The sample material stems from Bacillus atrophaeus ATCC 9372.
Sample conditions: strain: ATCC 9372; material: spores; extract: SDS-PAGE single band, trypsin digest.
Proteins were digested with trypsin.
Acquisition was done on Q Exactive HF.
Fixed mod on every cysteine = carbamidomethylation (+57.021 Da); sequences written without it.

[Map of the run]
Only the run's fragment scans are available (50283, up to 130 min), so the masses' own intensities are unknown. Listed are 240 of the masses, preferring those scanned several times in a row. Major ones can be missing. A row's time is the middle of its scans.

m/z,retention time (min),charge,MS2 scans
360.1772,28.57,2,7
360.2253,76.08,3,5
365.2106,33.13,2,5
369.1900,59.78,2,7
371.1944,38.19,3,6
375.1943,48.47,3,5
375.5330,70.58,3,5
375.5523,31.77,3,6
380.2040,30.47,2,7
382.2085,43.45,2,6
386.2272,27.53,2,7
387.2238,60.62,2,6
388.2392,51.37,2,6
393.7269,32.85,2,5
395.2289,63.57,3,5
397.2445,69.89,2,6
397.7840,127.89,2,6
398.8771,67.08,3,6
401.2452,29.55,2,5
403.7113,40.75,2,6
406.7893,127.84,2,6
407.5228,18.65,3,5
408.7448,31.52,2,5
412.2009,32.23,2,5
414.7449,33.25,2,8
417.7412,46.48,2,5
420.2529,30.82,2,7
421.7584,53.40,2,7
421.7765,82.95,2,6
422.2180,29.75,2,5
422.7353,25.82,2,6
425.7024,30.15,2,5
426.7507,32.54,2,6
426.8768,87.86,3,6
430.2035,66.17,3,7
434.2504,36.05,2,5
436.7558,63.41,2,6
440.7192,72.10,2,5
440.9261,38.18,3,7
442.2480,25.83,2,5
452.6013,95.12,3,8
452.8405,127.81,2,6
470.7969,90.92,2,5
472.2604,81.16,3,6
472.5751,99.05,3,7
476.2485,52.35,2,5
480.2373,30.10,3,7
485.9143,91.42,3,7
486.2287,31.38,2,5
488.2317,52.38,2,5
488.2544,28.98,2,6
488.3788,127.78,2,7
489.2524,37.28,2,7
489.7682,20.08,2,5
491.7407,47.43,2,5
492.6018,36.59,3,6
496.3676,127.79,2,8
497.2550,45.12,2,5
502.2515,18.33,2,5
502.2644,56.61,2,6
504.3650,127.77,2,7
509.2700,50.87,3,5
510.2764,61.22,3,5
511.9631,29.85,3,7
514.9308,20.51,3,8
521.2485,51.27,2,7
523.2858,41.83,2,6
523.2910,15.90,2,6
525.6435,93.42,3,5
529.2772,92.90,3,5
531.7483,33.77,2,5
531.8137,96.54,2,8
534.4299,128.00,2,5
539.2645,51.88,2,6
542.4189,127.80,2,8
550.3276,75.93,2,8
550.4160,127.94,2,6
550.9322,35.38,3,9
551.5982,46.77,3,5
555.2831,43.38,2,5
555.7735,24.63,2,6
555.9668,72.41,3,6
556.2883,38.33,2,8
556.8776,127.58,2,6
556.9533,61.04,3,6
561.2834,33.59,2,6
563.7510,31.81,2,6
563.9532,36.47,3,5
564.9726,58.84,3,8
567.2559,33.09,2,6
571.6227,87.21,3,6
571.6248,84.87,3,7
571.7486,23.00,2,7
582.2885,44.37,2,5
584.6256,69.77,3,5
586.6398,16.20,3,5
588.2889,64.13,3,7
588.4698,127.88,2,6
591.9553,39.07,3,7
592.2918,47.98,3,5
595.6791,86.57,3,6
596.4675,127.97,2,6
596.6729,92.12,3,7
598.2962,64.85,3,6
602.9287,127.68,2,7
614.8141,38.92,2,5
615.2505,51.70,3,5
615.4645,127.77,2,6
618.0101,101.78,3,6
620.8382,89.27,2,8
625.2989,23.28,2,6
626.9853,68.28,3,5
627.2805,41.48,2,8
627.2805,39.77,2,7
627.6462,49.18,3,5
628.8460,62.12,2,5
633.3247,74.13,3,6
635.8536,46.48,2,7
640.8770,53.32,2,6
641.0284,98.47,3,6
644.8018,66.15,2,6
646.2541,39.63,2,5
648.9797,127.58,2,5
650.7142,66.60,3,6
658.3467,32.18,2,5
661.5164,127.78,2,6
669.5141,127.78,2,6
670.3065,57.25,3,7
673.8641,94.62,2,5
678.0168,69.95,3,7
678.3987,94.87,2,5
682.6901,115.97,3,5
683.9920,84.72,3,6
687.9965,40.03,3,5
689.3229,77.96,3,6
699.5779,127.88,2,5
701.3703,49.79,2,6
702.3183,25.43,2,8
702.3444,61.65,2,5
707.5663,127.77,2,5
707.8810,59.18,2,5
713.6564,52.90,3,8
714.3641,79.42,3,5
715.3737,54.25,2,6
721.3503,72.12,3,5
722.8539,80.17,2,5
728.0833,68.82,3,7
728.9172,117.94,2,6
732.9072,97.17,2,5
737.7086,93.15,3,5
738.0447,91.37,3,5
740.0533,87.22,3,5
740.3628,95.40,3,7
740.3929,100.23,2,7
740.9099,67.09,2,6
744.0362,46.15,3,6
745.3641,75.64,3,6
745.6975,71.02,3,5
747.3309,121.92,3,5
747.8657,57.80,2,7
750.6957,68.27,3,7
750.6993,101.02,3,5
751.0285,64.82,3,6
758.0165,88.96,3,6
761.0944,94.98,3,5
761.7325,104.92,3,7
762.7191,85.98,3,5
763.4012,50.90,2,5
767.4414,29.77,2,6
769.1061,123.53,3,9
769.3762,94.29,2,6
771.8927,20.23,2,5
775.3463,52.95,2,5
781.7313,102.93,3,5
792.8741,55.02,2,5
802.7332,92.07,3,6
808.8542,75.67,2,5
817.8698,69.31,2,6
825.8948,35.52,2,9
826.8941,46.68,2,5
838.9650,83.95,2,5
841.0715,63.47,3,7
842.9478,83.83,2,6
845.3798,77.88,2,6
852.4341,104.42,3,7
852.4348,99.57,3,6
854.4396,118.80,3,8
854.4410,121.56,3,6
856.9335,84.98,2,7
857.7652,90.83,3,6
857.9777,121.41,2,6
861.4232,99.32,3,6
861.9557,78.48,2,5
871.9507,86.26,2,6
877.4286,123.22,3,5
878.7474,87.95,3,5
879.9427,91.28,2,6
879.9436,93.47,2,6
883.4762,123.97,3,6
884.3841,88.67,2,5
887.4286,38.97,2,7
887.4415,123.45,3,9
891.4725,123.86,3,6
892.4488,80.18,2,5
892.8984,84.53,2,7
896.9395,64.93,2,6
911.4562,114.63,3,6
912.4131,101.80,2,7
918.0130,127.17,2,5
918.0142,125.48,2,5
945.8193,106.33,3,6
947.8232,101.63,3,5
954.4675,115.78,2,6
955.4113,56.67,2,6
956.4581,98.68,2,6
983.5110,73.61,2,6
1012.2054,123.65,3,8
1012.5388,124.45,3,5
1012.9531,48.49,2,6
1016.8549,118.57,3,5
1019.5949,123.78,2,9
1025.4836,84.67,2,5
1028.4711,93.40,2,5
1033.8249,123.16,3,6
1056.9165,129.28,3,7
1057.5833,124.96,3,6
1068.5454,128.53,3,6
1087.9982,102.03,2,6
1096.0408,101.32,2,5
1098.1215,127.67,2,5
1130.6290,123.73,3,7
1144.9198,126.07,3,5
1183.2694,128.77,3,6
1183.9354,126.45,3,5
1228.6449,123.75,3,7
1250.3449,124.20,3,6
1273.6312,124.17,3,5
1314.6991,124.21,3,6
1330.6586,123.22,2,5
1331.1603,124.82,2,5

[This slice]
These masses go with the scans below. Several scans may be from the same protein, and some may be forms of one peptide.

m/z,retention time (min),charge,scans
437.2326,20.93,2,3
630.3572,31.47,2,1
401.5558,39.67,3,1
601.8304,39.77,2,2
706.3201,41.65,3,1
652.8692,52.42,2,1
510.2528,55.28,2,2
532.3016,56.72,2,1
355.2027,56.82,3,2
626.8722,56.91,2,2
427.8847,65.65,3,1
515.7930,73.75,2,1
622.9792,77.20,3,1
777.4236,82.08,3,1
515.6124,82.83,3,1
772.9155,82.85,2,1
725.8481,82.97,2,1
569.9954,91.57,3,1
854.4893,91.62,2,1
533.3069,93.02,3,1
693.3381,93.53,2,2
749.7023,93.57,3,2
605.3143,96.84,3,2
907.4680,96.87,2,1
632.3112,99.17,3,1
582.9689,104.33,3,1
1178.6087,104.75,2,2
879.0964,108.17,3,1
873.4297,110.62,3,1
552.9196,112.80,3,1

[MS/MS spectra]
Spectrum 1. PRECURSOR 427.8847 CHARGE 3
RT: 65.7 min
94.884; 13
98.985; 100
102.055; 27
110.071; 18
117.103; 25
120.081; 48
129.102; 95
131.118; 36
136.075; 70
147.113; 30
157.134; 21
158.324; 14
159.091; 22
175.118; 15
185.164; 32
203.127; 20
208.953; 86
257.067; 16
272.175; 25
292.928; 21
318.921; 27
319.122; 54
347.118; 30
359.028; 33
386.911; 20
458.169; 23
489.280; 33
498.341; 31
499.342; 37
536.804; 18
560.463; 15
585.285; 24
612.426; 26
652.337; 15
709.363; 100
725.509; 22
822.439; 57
Best candidate: ICWLGYGERK
Match probability: 0.99
Alternative assignments: nothing close
Protein: Urocanate hydratase (hutU, A0ABM5M2R1)
Explained peaks: 147.113 y1+, 489.280 y4+, 652.337 y5+, 709.363 y6+, 822.439 y7+, 129.102 y1-H2O+, 102.055 E immonium, 136.075 Y immonium, 159.091 W immonium

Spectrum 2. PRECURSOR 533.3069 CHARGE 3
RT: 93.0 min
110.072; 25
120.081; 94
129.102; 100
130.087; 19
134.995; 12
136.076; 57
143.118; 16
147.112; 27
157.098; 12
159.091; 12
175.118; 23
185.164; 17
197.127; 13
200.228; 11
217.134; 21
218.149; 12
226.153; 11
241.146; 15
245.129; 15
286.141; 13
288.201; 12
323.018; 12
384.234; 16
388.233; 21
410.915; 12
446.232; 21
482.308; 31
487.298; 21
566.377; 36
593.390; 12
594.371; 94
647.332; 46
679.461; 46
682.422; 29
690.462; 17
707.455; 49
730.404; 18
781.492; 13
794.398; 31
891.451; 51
Best candidate: RNIPILPFSADNIK
Match probability: 0.99
Alternative assignments: nothing close
Protein: UDP-N-acetylmuramate--L-alanine ligase (murC, A0ABM5LZY5)
Explained peaks: 147.112 y1+, 647.332 y6+, 794.398 y7+, 891.451 y8+, 446.232 y8++, 384.234 b3+, 241.146 b4++, 594.371 b5+, 707.455 b6+, 129.102 y1-H2O+, 130.087 y1-NH3+, 566.377 a5+, 679.461 a6+, 217.134 internal PF-CO, 245.129 internal PF, 120.081 F immonium
Likely interfering peptide: GVEVSLPLPR (2+, m/z 533.82): 157.098 b2+, 175.118 y1+, 286.141 b3+, 482.308 y4+, 682.422 y6+, 781.492 y7+

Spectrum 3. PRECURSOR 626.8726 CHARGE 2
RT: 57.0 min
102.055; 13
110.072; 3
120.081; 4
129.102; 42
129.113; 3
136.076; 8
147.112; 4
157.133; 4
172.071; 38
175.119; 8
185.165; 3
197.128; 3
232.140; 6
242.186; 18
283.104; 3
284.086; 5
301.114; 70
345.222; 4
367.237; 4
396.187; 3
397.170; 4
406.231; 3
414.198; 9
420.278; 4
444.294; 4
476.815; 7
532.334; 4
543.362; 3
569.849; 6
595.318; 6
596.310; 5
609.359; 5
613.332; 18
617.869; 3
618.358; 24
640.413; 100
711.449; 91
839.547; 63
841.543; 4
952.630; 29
Best candidate: NGELKAPVVIGR
Match probability: 0.99
Alternative assignments: nothing close
Protein: Urocanate hydratase (hutU, A0ABM5M2R1)
Explained peaks: 175.119 y1+, 232.140 y2+, 345.222 y3+, 444.294 y4+, 543.362 y5+, 640.413 y6+, 711.449 y7+, 839.547 y8+, 420.278 y8++, 952.630 y9+, 476.815 y9++, 569.849 y11++, 172.071 b2+, 301.114 b3+, 414.198 b4+, 613.332 b6+, 532.334 y10-H2O++, 283.104 b3-H2O+, 284.086 b3-NH3+, 396.187 b4-H2O+, 397.170 b4-NH3+, 595.318 b6-H2O+, 596.310 b6-NH3+, 617.869 prec-H2O++, 618.358 prec-NH3++, 197.128 internal PV, 242.186 internal LK, 367.237 internal APVV, 102.055 E immonium, 129.113 R immonium

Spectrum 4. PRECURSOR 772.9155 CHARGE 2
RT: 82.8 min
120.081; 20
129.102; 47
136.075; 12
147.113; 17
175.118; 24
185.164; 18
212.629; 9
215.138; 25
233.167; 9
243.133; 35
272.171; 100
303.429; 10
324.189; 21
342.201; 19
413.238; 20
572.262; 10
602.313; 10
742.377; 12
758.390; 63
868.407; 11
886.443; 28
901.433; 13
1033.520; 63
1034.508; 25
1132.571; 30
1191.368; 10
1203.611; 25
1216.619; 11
Best candidate: EIVAVFQPHTFTR
Match probability: 0.99
Alternative assignments: nothing close
Protein: UDP-N-acetylmuramate--L-alanine ligase (murC, A0ABM5LZY5)
Explained peaks: 175.118 y1+, 758.390 y6+, 886.443 y7+, 1033.520 y8+, 1132.571 y9+, 1203.611 y10+, 602.313 y10++, 243.133 b2+, 342.201 b3+, 413.238 b4+, 324.189 b3-H2O+, 215.138 a2+, 120.081 F immonium

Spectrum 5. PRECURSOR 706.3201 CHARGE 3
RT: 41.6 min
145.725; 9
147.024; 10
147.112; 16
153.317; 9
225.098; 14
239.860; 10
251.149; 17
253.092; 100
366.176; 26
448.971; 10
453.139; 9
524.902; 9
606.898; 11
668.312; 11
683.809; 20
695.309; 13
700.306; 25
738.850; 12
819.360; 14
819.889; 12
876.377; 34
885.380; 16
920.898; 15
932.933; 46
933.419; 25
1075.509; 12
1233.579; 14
Best candidate: DHLDCGSVASPNRETEAMK
Match probability: 0.90
Alternative assignments: nothing close
Protein: Urocanate hydratase (hutU, A0ABM5M2R1)
Explained peaks: 147.112 y1+, 1075.509 y9+, 1233.579 y11+, 738.850 y14++, 876.377 y16++, 932.933 y17++, 253.092 b2+, 366.176 b3+, 225.098 a2+, 700.306 prec-H2O+++, 251.149 internal HL

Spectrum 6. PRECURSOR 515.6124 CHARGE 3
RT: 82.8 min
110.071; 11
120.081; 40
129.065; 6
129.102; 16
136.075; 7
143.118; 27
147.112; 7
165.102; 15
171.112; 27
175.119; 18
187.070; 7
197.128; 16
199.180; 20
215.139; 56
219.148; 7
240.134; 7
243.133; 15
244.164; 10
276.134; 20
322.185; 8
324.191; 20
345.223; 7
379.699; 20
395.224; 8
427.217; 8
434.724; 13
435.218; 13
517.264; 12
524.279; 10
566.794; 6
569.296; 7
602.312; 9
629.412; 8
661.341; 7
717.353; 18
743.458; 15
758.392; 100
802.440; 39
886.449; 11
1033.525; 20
Same neutral mass as scan 4, at another charge and at about the same time. Recurring here: that scan's b2+, y1+, y6+, y7+, y8+ and y10++.
Best candidate: EIVAVFQPHTFTR
Match probability: 0.99
Alternative assignments: nothing close
Protein: UDP-N-acetylmuramate--L-alanine ligase (murC, A0ABM5LZY5)
Explained peaks: 175.119 y1+, 524.279 y4+, 661.341 y5+, 758.392 y6+, 379.699 y6++, 886.449 y7+, 1033.525 y8+, 517.264 y8++, 566.794 y9++, 602.312 y10++, 243.133 b2+, 434.724 y7-H2O++, 435.218 y7-NH3++, 324.191 b3-H2O+, 395.224 b4-H2O+, 215.139 a2+, 143.118 internal VA-CO, 171.112 internal VA, 276.134 internal FQ, 110.071 H immonium, 120.081 F immonium

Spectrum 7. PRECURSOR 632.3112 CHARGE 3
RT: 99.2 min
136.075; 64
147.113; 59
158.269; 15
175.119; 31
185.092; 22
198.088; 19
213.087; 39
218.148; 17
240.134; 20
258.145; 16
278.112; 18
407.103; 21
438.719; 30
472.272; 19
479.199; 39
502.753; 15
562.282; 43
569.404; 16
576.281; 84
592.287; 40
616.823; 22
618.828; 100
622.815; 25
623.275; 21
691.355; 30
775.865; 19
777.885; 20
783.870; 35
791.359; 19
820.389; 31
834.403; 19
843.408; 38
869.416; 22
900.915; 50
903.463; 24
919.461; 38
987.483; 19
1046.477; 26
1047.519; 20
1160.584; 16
Best candidate: ASGLCDMIKVEVIGCSR
Match probability: 0.90
Alternative assignments: nothing close
Protein: Thiazole synthase (thiG, A0ABM5LUS8)
Explained peaks: 175.119 y1+, 479.199 y4+, 592.287 y5+, 691.355 y6+, 820.389 y7+, 919.461 y8+, 783.870 y13++, 198.088 b3-H2O+, 240.134 internal SGL-H2O, 258.145 internal SGL, 407.103 internal CDM

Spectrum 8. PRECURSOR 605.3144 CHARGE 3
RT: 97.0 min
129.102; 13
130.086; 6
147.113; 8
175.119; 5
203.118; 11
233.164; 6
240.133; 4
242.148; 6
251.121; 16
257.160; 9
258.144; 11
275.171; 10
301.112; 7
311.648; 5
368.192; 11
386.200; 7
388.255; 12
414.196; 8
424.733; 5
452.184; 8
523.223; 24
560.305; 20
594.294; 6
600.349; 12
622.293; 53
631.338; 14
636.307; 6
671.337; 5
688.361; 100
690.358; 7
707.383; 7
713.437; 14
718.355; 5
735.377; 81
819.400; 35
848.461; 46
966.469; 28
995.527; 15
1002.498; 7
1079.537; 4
Best candidate: AHDQAVLIFMGAGDIQK
Match probability: 0.99
Alternative assignments: nothing close
Protein: UDP-N-acetylmuramate--L-alanine ligase (murC, A0ABM5LZY5)
Explained peaks: 147.113 y1+, 275.171 y2+, 388.255 y3+, 560.305 y5+, 631.338 y6+, 688.361 y7+, 819.400 y8+, 966.469 y9+, 452.184 b4+, 523.223 b5+, 622.293 b6+, 311.648 b6++, 735.377 b7+, 368.192 b7++, 848.461 b8+, 424.733 b8++, 995.527 b9+, 129.102 y1-H2O+, 130.086 y1-NH3+, 257.160 y2-H2O+, 258.144 y2-NH3+, 671.337 y7-NH3+, 718.355 b7-NH3+, 594.294 a6+, 707.383 a7+, 242.148 internal IQ, 301.112 internal GAGD, 414.196 internal DQAV

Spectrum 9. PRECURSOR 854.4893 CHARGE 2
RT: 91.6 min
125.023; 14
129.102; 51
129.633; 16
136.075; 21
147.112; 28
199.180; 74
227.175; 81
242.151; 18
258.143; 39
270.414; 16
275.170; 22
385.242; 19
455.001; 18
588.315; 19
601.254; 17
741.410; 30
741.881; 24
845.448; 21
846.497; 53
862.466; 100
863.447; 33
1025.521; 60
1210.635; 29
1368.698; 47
Best candidate: LLLGTGKYPTFEIQK
Match probability: 0.99
Alternative assignments: nothing close
Protein: Thiazole synthase (thiG, A0ABM5LUS8)
Explained peaks: 147.112 y1+, 275.170 y2+, 862.466 y7+, 1025.521 y8+, 1210.635 y10+, 1368.698 y12+, 741.410 y13++, 227.175 b2+, 846.497 b8+, 129.102 y1-H2O+, 258.143 y2-NH3+, 845.448 y7-NH3+, 199.180 a2+, 242.151 internal IQ, 385.242 internal LLGT, 136.075 Y immonium

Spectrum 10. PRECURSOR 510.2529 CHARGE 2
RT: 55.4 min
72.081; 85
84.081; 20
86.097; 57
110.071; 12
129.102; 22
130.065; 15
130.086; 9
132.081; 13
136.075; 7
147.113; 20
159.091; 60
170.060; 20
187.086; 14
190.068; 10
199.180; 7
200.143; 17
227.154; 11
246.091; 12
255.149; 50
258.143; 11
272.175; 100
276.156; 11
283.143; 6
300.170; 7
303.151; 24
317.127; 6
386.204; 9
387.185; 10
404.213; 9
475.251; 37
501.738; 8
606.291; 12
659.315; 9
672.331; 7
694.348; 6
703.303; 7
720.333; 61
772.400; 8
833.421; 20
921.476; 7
Best candidate: WINMAQEK
Match probability: 0.99
Alternative assignments: nothing close
Protein: Urocanate hydratase (hutU, A0ABM5M2R1)
Explained peaks: 147.113 y1+, 276.156 y2+, 404.213 y3+, 475.251 y4+, 606.291 y5+, 720.333 y6+, 833.421 y7+, 300.170 b2+, 129.102 y1-H2O+, 130.086 y1-NH3+, 258.143 y2-H2O+, 386.204 y3-H2O+, 387.185 y3-NH3+, 703.303 y6-NH3+, 272.175 a2+, 501.738 prec-NH3++, 246.091 internal NM, 317.127 internal NMA, 84.081 K-NH3 immonium, 86.097 L/I immonium, 159.091 W immonium

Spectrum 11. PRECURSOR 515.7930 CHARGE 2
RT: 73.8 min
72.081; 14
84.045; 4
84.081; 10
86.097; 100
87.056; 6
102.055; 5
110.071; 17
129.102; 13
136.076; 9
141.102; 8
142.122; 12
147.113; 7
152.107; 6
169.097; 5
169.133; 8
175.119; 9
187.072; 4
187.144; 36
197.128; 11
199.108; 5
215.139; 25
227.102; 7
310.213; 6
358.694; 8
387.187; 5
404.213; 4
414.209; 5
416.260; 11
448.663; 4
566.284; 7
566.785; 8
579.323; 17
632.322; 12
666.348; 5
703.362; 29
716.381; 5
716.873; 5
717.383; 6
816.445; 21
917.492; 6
Best candidate: LTIADLQEK
Match probability: 0.99
Alternative assignments: nothing close
Protein: UDP-N-acetylmuramate--L-alanine ligase (murC, A0ABM5LZY5)
Explained peaks: 147.113 y1+, 404.213 y3+, 632.322 y5+, 703.362 y6+, 816.445 y7+, 917.492 y8+, 215.139 b2+, 129.102 y1-H2O+, 387.187 y3-NH3+, 197.128 b2-H2O+, 310.213 b3-H2O+, 187.144 a2+, 187.072 internal AD, 84.045 E-H2O immonium, 84.081 K-NH3 immonium, 86.097 L/I immonium, 102.055 E immonium

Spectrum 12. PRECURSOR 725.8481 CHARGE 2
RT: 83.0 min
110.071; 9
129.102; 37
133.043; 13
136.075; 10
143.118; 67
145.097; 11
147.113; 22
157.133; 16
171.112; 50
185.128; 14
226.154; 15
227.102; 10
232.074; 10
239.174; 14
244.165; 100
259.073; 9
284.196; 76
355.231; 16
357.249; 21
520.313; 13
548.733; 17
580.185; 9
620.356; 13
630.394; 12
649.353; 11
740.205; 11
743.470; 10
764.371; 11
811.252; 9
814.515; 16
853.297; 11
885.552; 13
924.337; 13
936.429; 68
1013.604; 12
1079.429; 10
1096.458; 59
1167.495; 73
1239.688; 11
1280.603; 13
Best candidate: GIIACGDDEYLPK
Match probability: 0.99
Alternative assignments: nothing close
Protein: UDP-N-acetylmuramate--L-alanine ligase (murC, A0ABM5LZY5)
Explained peaks: 147.113 y1+, 244.165 y2+, 357.249 y3+, 520.313 y4+, 649.353 y5+, 936.429 y8+, 1096.458 y9+, 548.733 y9++, 1167.495 y10+, 171.112 b2+, 284.196 b3+, 355.231 b4+, 129.102 y1-H2O+, 226.154 y2-H2O+, 1079.429 y9-NH3+, 143.118 a2+, 157.133 internal IA-CO, 185.128 internal IA, 232.074 internal AC, 133.043 C(cam) immonium, 136.075 Y immonium

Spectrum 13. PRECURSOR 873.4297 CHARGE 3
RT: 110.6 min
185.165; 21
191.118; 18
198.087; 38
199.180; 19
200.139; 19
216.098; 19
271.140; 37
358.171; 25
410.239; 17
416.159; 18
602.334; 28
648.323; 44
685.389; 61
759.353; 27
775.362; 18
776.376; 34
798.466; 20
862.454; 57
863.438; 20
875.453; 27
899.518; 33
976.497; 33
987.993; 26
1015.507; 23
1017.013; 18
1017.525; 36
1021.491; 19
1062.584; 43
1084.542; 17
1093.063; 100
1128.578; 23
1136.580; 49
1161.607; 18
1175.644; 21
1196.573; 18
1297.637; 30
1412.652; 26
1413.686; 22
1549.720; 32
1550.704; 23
Best candidate: GTGMSPLAQILHDTGYTVQGSDIEK
Match probability: 0.99
Alternative assignments: nothing close
Protein: UDP-N-acetylmuramate--L-alanine ligase (murC, A0ABM5LZY5)
Explained peaks: 648.323 y6+, 776.376 y7+, 875.453 y8+, 976.497 y9+, 1196.573 y11+, 1297.637 y12+, 1412.652 y13+, 1549.720 y14+, 775.362 y14++, 987.993 y18++, 1093.063 y20++, 1136.580 y21++, 216.098 b3+, 759.353 y7-NH3+, 1084.542 y20-NH3++, 198.087 b3-H2O+, 416.159 b5-H2O+, 410.239 internal PLAQ

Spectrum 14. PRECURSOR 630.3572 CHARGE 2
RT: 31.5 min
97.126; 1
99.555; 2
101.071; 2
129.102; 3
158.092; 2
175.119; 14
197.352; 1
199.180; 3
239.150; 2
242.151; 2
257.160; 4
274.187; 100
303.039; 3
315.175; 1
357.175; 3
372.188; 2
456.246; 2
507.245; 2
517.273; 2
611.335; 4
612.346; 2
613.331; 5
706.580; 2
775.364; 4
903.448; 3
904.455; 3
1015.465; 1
Best candidate: KM(ox)GLAINELVR
Match probability: 0.90
Alternative assignments: nothing close
Protein: Urocanate hydratase (hutU, A0ABM5M2R1)
Explained peaks: 175.119 y1+, 274.187 y2+, 517.273 b5+, 158.092 y1-NH3+, 257.160 y2-NH3+, 612.346 b6-H2O+, 613.331 b6-NH3+, 242.151 internal GLA, 357.175 internal INE, 456.246 internal NELV

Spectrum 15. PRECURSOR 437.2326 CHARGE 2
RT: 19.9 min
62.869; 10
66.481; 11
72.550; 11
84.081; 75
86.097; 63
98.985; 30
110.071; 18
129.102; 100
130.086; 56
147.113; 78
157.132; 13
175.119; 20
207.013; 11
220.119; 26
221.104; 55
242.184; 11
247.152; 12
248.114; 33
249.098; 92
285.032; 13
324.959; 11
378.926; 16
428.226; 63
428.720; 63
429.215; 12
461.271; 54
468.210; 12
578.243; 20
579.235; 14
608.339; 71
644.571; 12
Best candidate: QHFGGSLK
Match probability: 0.85
Alternative assignments: nothing close
Protein: Urocanate hydratase (hutU, A0ABM5M2R1)
Explained peaks: 147.113 y1+, 461.271 y5+, 608.339 y6+, 129.102 y1-H2O+, 130.086 y1-NH3+, 242.184 y2-H2O+, 248.114 b2-H2O+, 249.098 b2-NH3+, 428.226 prec-H2O++, 428.720 prec-NH3++, 84.081 K-NH3 immonium, 86.097 L/I immonium, 110.071 H immonium

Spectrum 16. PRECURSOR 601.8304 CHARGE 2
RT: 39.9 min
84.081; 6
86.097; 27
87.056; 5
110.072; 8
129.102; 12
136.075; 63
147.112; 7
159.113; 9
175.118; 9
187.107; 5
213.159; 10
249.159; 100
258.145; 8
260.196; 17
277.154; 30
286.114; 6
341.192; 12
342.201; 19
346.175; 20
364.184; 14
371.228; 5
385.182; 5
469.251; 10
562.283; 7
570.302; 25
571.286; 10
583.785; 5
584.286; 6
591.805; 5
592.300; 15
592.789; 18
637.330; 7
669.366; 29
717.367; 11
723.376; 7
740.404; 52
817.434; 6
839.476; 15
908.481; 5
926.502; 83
Best candidate: YISVAVTGAHGK
Match probability: 0.99
Alternative assignments: nothing close
Protein: UDP-N-acetylmuramate--L-alanine ligase (murC, A0ABM5LZY5)
Explained peaks: 147.112 y1+, 341.192 y3+, 469.251 y5+, 570.302 y6+, 669.366 y7+, 740.404 y8+, 839.476 y9+, 926.502 y10+, 277.154 b2+, 364.184 b3+, 129.102 y1-H2O+, 187.107 y2-NH3+, 723.376 y8-NH3+, 346.175 b3-H2O+, 249.159 a2+, 258.145 internal SVA, 371.228 internal ISVA, 84.081 K-NH3 immonium, 86.097 L/I immonium, 110.072 H immonium, 136.075 Y immonium

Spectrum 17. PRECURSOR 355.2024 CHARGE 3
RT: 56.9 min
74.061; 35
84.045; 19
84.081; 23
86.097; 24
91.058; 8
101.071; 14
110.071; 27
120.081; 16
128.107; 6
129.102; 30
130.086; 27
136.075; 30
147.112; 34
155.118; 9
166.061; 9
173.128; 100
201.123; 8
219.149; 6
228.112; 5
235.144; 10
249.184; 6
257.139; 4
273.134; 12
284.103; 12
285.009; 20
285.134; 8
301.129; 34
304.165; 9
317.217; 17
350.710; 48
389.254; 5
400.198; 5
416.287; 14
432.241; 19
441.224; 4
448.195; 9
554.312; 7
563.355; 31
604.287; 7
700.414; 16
Best candidate: TVYHFVGIK
Match probability: 0.99
Alternative assignments: nothing close
Protein: UDP-N-acetylmuramate--L-alanine ligase (murC, A0ABM5LZY5)
Explained peaks: 147.112 y1+, 74.061 y1++, 317.217 y3+, 416.287 y4+, 563.355 y5+, 700.414 y6+, 350.710 y6++, 432.241 y7++, 201.123 b2+, 129.102 y1-H2O+, 130.086 y1-NH3+, 173.128 a2+, 257.139 internal HF-CO, 273.134 internal YH-CO, 285.134 internal HF, 301.129 internal YH, 304.165 internal FVG, 400.198 internal VYH, 441.224 internal HFVG, 448.195 internal YHF, 84.081 K-NH3 immonium, 86.097 L/I immonium, 110.071 H immonium, 120.081 F immonium, 136.075 Y immonium

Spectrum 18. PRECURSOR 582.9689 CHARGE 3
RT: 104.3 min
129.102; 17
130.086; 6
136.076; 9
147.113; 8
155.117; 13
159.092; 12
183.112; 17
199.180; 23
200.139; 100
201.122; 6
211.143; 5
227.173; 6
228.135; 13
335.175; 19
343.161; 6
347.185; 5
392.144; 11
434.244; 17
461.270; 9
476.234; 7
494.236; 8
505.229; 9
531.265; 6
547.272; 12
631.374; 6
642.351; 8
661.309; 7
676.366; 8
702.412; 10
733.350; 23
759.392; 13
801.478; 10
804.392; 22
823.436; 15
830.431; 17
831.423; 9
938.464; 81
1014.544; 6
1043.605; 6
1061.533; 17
Best candidate: KTASIEEALAWAEEAK
Match probability: 0.90
Alternative assignments: nothing close
Protein: Urocanate hydratase (hutU, A0ABM5M2R1)
Explained peaks: 147.113 y1+, 476.234 y4+, 547.272 y5+, 733.350 y6+, 804.392 y7+, 759.392 b7+, 830.431 b8+, 1014.544 b10+, 129.102 y1-H2O+, 130.086 y1-NH3+, 200.139 y2-H2O+, 201.122 y2-NH3+, 159.092 W immonium
Likely interfering peptide: NIDFEIVGMK (2+, m/z 583.30): 228.135 b2+, 335.175 y3+, 343.161 b3+, 434.244 y4+, 676.366 y6+, 823.436 y7+, 831.423 b7+, 938.464 y8+

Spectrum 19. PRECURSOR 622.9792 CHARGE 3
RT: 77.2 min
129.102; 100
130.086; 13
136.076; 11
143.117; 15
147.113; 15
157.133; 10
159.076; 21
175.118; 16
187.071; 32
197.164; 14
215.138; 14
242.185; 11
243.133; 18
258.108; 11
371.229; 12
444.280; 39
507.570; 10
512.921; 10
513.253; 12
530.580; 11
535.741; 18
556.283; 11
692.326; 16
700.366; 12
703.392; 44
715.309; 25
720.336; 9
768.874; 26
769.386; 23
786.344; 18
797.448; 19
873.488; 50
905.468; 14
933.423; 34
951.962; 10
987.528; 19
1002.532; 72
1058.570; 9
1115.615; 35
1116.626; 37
Best candidate: AARDWDAFHAIEHSLK
Match probability: 0.90
Alternative assignments: nothing close
Protein: Urocanate hydratase (hutU, A0ABM5M2R1)
Explained peaks: 147.113 y1+, 797.448 y7+, 715.309 b6+, 786.344 b7+, 933.423 b8+, 535.741 b9++, 692.326 b12++, 129.102 y1-H2O+, 130.086 y1-NH3+, 242.185 y2-H2O+

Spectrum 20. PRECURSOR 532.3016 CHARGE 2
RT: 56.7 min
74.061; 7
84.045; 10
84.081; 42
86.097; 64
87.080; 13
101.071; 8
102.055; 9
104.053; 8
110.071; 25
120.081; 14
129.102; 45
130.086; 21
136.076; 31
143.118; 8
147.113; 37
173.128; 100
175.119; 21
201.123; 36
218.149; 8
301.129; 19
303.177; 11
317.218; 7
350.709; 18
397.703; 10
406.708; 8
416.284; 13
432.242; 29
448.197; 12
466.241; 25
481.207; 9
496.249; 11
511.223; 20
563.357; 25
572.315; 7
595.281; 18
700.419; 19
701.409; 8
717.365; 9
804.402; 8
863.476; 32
Same neutral mass as scan 17, in a different charge state and at about the same time. The peaks in common include scan 17's b2+, y1+, y3+, y4+, y5+, y6+, y6++ and y7++.
Best candidate: TVYHFVGIK
Match probability: 0.99
Alternative assignments: nothing close
Protein: UDP-N-acetylmuramate--L-alanine ligase (murC, A0ABM5LZY5)
Explained peaks: 147.113 y1+, 317.218 y3+, 416.284 y4+, 563.357 y5+, 700.419 y6+, 350.709 y6++, 863.476 y7+, 432.242 y7++, 201.123 b2+, 804.402 b7+, 129.102 y1-H2O+, 130.086 y1-NH3+, 74.061 a1+, 173.128 a2+, 301.129 internal YH, 448.197 internal YHF, 84.081 K-NH3 immonium, 86.097 L/I immonium, 110.071 H immonium, 120.081 F immonium, 136.076 Y immonium

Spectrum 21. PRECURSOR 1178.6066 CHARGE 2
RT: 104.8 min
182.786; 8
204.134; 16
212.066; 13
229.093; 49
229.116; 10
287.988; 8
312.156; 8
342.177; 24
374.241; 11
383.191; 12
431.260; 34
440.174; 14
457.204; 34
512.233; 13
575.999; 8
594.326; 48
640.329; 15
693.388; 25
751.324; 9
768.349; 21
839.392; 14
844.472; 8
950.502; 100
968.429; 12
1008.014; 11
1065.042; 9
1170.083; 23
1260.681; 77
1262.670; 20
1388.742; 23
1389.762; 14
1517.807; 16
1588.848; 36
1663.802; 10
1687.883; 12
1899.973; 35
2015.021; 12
Best candidate: NNLDPDVAEKPEDLIVYGGIGK
Match probability: 0.99
Alternative assignments: nothing close
Protein: Urocanate hydratase (hutU, A0ABM5M2R1)
Explained peaks: 204.134 y2+, 374.241 y4+, 431.260 y5+, 594.326 y6+, 693.388 y7+, 1260.681 y12+, 1517.807 y14+, 1588.848 y15+, 844.472 y16++, 1899.973 y18+, 950.502 y18++, 2015.021 y19+, 1008.014 y19++, 229.093 b2+, 342.177 b3+, 457.204 b4+, 768.349 b7+, 839.392 b8+, 968.429 b9+, 1663.802 b15+, 212.066 b2-NH3+, 440.174 b4-NH3+, 751.324 b7-NH3+, 1170.083 prec-NH3++, 229.116 internal LD, 312.156 internal PDV, 383.191 internal PDVA, 512.233 internal PDVAE, 640.329 internal PDVAEK

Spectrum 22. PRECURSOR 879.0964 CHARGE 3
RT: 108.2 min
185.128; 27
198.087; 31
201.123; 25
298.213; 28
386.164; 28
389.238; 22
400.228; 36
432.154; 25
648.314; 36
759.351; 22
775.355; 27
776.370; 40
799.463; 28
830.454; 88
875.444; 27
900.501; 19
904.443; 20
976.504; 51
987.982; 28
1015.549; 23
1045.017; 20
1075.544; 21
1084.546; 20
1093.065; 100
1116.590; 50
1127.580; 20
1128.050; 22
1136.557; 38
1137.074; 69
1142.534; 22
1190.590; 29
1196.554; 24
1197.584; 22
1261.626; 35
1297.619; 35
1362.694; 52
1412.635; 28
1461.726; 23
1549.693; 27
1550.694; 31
Best candidate: GTGM(ox)SPLAQILHDTGYTVQGSDIEK isolated at M+1
Match probability: 0.90
Alternative assignments: nothing close
Protein: UDP-N-acetylmuramate--L-alanine ligase (murC, A0ABM5LZY5)
Explained peaks: 389.238 y3+, 648.314 y6+, 776.370 y7+, 875.444 y8+, 976.504 y9+, 1196.554 y11+, 1297.619 y12+, 1412.635 y13+, 1549.693 y14+, 775.355 y14++, 987.982 y18++, 1093.065 y20++, 1136.557 y21++, 759.351 y7-NH3+, 1084.546 y20-NH3++, 1127.580 y21-H2O++, 1128.050 y21-NH3++, 198.087 b3-H2O+, 386.164 b5-CH4SO+, 432.154 b5-H2O+, 185.128 internal LA, 201.123 internal TV, 1550.694 y14+ isotope

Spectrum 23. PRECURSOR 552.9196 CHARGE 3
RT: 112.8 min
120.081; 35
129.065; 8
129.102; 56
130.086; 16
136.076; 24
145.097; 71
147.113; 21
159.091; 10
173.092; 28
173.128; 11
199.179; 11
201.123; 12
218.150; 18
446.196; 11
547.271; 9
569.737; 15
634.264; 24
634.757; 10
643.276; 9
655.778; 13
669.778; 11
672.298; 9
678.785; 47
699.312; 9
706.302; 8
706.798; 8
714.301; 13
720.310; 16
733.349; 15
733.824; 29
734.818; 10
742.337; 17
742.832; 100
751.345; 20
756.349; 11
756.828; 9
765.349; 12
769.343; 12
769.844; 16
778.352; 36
Compared with scan 18, the neutral mass is about 90.15 Da lighter. The peaks in common include scan 18's y1+, y5+ and y6+.
Best candidate: TASIEEALAWAEEAK, carrying a calcium ion in place of two protons (+37.947 Da) at an undetermined site
Match probability: 0.90
Alternative assignments: nothing close
Protein: Urocanate hydratase (hutU, A0ABM5M2R1)
Explained peaks: 147.113 y1+, 218.150 y2+, 547.271 y5+, 733.349 y6+, 699.312 y12++, 742.832 y13++, 778.352 y14++, 173.092 b2+, 129.102 y1-H2O+, 130.086 y1-NH3+, 201.123 y2-NH3+, 634.264 y11-NH3++, 733.824 y13-H2O++, 769.343 y14-H2O++, 769.844 y14-NH3++, 145.097 a2+, 159.091 W immonium

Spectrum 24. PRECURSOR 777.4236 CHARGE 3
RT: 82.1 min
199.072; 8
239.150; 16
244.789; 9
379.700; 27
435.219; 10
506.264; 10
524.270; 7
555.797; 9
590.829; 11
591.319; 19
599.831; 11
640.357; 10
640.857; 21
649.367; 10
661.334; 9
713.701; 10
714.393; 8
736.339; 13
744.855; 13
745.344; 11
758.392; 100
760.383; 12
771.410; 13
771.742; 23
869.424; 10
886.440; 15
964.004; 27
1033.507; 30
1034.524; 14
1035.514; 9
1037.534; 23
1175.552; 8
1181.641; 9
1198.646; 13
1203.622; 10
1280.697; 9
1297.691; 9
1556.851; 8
Against scan 4, this peptide measures about 785.43 Da heavier. The peaks in common include scan 4's y6+, y7+, y8+ and y10+. Shifted by that mass: scan 4's b4+ to 1198.646 (b10+ here).
Best candidate: QKFPEREIVAVFQPHTFTR
Match probability: 0.90
Alternative assignments: nothing close
Protein: UDP-N-acetylmuramate--L-alanine ligase (murC, A0ABM5LZY5)
Explained peaks: 524.270 y4+, 661.334 y5+, 758.392 y6+, 379.700 y6++, 886.440 y7+, 1033.507 y8+, 1203.622 y10+, 964.004 y16++, 1037.534 y17++, 1198.646 b10+, 599.831 b10++, 1297.691 b11+, 649.367 b11++, 506.264 y4-H2O+, 869.424 y7-NH3+, 435.219 y7-NH3++, 239.150 b2-H2O+, 555.797 b9-NH3++, 1181.641 b10-NH3+, 590.829 b10-H2O++, 591.319 b10-NH3++, 1280.697 b11-NH3+, 640.357 b11-H2O++, 640.857 b11-NH3++, 714.393 b12-NH3++, 771.410 prec-H2O+++, 771.742 prec-NH3+++

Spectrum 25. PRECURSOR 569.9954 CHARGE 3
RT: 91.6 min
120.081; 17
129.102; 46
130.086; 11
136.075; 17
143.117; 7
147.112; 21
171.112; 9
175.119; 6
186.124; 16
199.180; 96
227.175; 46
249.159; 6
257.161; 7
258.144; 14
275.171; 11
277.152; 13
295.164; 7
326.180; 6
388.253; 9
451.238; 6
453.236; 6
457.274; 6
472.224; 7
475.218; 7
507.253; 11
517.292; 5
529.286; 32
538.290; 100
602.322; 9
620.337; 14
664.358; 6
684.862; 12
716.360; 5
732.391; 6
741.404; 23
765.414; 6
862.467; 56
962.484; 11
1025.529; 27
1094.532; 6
Same neutral mass as scan 9, at another charge and at about the same time. Recurring here: that scan's b2+, y1+, y2+, y7+, y8+ and y13++.
Best candidate: LLLGTGKYPTFEIQK
Match probability: 0.99
Alternative assignments: nothing close
Protein: Thiazole synthase (thiG, A0ABM5LUS8)
Explained peaks: 147.112 y1+, 275.171 y2+, 388.253 y3+, 517.292 y4+, 664.358 y5+, 765.414 y6+, 862.467 y7+, 1025.529 y8+, 684.862 y12++, 741.404 y13++, 227.175 b2+, 129.102 y1-H2O+, 130.086 y1-NH3+, 257.161 y2-H2O+, 258.144 y2-NH3+, 732.391 y13-H2O++, 199.180 a2+, 143.117 internal LG-CO, 171.112 internal LG, 186.124 internal GK, 475.218 internal PTFE, 716.360 internal PTFEIQ, 120.081 F immonium, 136.075 Y immonium

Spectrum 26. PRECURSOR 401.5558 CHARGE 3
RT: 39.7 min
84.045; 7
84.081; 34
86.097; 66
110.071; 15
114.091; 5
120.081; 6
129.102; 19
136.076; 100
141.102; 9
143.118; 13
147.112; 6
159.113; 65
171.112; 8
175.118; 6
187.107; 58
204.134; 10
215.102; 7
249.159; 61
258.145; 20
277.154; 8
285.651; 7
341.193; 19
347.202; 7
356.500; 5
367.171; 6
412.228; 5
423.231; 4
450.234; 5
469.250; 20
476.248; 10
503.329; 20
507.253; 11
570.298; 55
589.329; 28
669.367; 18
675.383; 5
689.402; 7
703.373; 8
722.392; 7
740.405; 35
The same neutral mass as scan 16, in a different charge state and at about the same time. Shared peaks include that scan's b2+, y1+, y3+, y5+, y6+, y7+ and y8+.
Best candidate: YISVAVTGAHGK
Match probability: 0.99
Alternative assignments: nothing close
Protein: UDP-N-acetylmuramate--L-alanine ligase (murC, A0ABM5LZY5)
Explained peaks: 147.112 y1+, 204.134 y2+, 341.193 y3+, 412.228 y4+, 469.250 y5+, 570.298 y6+, 285.651 y6++, 669.367 y7+, 740.405 y8+, 347.202 y11+++, 277.154 b2+, 129.102 y1-H2O+, 187.107 y2-NH3+, 722.392 y8-H2O+, 249.159 a2+, 143.118 internal VA-CO, 171.112 internal VA, 258.145 internal SVA, 367.171 internal TGAH, 84.081 K-NH3 immonium, 86.097 L/I immonium, 110.071 H immonium, 136.076 Y immonium

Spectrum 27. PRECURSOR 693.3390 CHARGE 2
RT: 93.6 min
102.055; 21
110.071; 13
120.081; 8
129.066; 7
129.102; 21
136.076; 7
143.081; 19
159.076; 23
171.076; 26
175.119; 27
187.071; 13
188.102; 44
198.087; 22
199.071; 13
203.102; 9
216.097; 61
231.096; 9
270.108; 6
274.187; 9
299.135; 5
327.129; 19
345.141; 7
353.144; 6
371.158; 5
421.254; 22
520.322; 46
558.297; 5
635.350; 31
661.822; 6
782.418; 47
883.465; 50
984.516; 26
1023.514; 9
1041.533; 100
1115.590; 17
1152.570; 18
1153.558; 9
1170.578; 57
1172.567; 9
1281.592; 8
Best candidate: NTEGTTFDVFVR
Match probability: 0.99
Alternative assignments: nothing close
Protein: UDP-N-acetylmuramate--L-alanine ligase (murC, A0ABM5LZY5)
Explained peaks: 175.119 y1+, 274.187 y2+, 421.254 y3+, 520.322 y4+, 635.350 y5+, 782.418 y6+, 883.465 y7+, 984.516 y8+, 1041.533 y9+, 1170.578 y10+, 216.097 b2+, 345.141 b3+, 1023.514 y9-H2O+, 1152.570 y10-H2O+, 1153.558 y10-NH3+, 198.087 b2-H2O+, 199.071 b2-NH3+, 327.129 b3-H2O+, 188.102 a2+, 159.076 internal GT, 187.071 internal EG, 203.102 internal TT, 231.096 internal TE, 102.055 E immonium, 120.081 F immonium

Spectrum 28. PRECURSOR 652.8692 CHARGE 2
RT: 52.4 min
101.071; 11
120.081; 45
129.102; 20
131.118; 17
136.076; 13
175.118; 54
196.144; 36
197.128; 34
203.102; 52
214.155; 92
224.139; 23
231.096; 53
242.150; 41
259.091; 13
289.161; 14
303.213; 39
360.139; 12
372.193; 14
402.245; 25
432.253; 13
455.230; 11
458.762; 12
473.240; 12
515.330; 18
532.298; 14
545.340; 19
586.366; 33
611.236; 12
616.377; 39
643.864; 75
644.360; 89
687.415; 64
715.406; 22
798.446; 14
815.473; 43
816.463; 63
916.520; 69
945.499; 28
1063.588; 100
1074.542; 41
Best candidate: QIFTQAALEKR
Match probability: 0.99
Alternative assignments: nothing close
Protein: UDP-N-acetylmuramate--L-alanine ligase (murC, A0ABM5LZY5)
Explained peaks: 175.118 y1+, 303.213 y2+, 432.253 y3+, 545.340 y4+, 616.377 y5+, 687.415 y6+, 815.473 y7+, 916.520 y8+, 458.762 y8++, 1063.588 y9+, 532.298 y9++, 242.150 b2+, 798.446 y7-NH3+, 224.139 b2-H2O+, 372.193 b3-NH3+, 473.240 b4-NH3+, 101.071 a1+, 214.155 a2+, 643.864 prec-H2O++, 644.360 prec-NH3++, 120.081 F immonium
Likely interfering peptide: TEEETEAIINR (2+, m/z 652.82): 231.096 b2+, 289.161 y2+, 360.139 b3+, 402.245 y3+, 515.330 y4+, 586.366 y5+, 715.406 y6+, 945.499 y8+, 1074.542 y9+

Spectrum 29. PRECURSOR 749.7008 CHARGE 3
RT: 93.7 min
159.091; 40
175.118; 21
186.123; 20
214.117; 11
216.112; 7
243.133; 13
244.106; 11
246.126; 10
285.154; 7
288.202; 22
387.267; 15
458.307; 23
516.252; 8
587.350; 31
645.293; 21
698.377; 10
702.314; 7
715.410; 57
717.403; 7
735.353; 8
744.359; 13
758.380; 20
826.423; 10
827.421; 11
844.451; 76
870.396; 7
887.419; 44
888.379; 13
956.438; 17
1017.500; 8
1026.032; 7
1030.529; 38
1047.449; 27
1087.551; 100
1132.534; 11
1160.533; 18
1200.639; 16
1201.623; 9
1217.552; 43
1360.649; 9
Best candidate: SNRGTELECLGWEQEAVLR
Match probability: 0.99
Alternative assignments: nothing close
Protein: Urocanate hydratase (hutU, A0ABM5M2R1)
Explained peaks: 175.118 y1+, 288.202 y2+, 387.267 y3+, 458.307 y4+, 587.350 y5+, 715.410 y6+, 844.451 y7+, 1030.529 y8+, 1087.551 y9+, 1200.639 y10+, 516.252 b5+, 645.293 b6+, 758.380 b7+, 887.419 b8+, 1047.449 b9+, 1160.533 b10+, 1217.552 b11+, 702.314 b12++, 698.377 y6-NH3+, 827.421 y7-NH3+, 870.396 b8-NH3+, 1132.534 a10+, 216.112 internal GW-CO, 243.133 internal EL, 244.106 internal GW, 159.091 W immonium

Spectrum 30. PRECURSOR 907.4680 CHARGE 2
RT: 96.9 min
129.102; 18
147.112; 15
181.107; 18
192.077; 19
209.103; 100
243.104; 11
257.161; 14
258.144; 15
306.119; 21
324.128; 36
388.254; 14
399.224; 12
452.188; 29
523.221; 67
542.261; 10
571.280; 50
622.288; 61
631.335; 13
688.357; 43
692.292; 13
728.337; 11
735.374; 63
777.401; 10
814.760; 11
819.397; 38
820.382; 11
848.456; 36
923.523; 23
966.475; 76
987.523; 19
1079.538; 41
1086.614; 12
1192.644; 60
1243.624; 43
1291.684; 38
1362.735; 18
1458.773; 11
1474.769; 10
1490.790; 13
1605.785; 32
The same neutral mass as scan 8, in a different charge state and at about the same time. Shared peaks include that scan's b7+, b8+, y1+, y3+, y6+, y7+, y8+ and y9+.
Best candidate: AHDQAVLIFMGAGDIQK
Match probability: 0.99
Alternative assignments: nothing close
Protein: UDP-N-acetylmuramate--L-alanine ligase (murC, A0ABM5LZY5)
Explained peaks: 147.112 y1+, 388.254 y3+, 631.335 y6+, 688.357 y7+, 819.397 y8+, 966.475 y9+, 1079.538 y10+, 1192.644 y11+, 1291.684 y12+, 1362.735 y13+, 1490.790 y14+, 209.103 b2+, 324.128 b3+, 452.188 b4+, 523.221 b5+, 622.288 b6+, 735.374 b7+, 848.456 b8+, 129.102 y1-H2O+, 257.161 y2-H2O+, 258.144 y2-NH3+, 306.119 b3-H2O+, 181.107 a2+

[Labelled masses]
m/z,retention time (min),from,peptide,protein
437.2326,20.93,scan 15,QHFGGSLK,hutU
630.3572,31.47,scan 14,KM(ox)GLAINELVR,hutU
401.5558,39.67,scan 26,YISVAVTGAHGK,murC
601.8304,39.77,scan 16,YISVAVTGAHGK,murC
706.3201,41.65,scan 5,DHLDCGSVASPNRETEAMK,hutU
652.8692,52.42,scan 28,QIFTQAALEKR,murC
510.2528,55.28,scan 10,WINMAQEK,hutU
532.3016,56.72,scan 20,TVYHFVGIK,murC
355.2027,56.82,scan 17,TVYHFVGIK,murC
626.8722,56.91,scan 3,NGELKAPVVIGR,hutU
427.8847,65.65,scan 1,ICWLGYGERK,hutU
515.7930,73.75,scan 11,LTIADLQEK,murC
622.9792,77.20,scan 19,AARDWDAFHAIEHSLK,hutU
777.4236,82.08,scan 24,QKFPEREIVAVFQPHTFTR,murC
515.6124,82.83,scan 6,EIVAVFQPHTFTR,murC
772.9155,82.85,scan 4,EIVAVFQPHTFTR,murC
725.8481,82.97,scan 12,GIIACGDDEYLPK,murC
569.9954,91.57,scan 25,LLLGTGKYPTFEIQK,thiG
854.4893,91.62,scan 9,LLLGTGKYPTFEIQK,thiG
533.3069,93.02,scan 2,RNIPILPFSADNIK,murC
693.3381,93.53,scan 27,NTEGTTFDVFVR,murC
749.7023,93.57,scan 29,SNRGTELECLGWEQEAVLR,hutU
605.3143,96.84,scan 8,AHDQAVLIFMGAGDIQK,murC
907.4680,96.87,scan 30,AHDQAVLIFMGAGDIQK,murC
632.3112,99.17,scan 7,ASGLCDMIKVEVIGCSR,thiG
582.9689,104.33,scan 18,KTASIEEALAWAEEAK,hutU
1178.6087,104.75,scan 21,NNLDPDVAEKPEDLIVYGGIGK,hutU
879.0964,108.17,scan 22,GTGM(ox)SPLAQILHDTGYTVQGSDIEK isolated at M+1,murC
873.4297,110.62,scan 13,GTGMSPLAQILHDTGYTVQGSDIEK,murC
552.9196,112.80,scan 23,TASIEEALAWAEEAK + a calcium ion in place of two protons (+37.947 Da) (site open),hutU

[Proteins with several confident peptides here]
- Scans 1, 3, 5, 10, 14, 15, 18, 19, 21, 23 and 29: 11 peptides of Urocanate hydratase (hutU, A0ABM5M2R1). These scans cover residues 10-28, 32-69, 155-162, 211-226, 389-396 and 406-457 of its 552 residues.
- Scans 2, 4, 6, 8, 11, 12, 13, 16, 17, 20, 22, 24, 26, 27, 28 and 30: 11 peptides of UDP-N-acetylmuramate--L-alanine ligase (murC, A0ABM5LZY5). These scans cover residues 2-59, 101-112, 199-211, 237-248, 329-347, 381-389 and 406-422 of its 432 residues.
- Scans 7, 9 and 25: 2 peptides of Thiazole synthase (thiG, A0ABM5LUS8). These scans cover residues 13-27 and 88-104 of its 254 residues.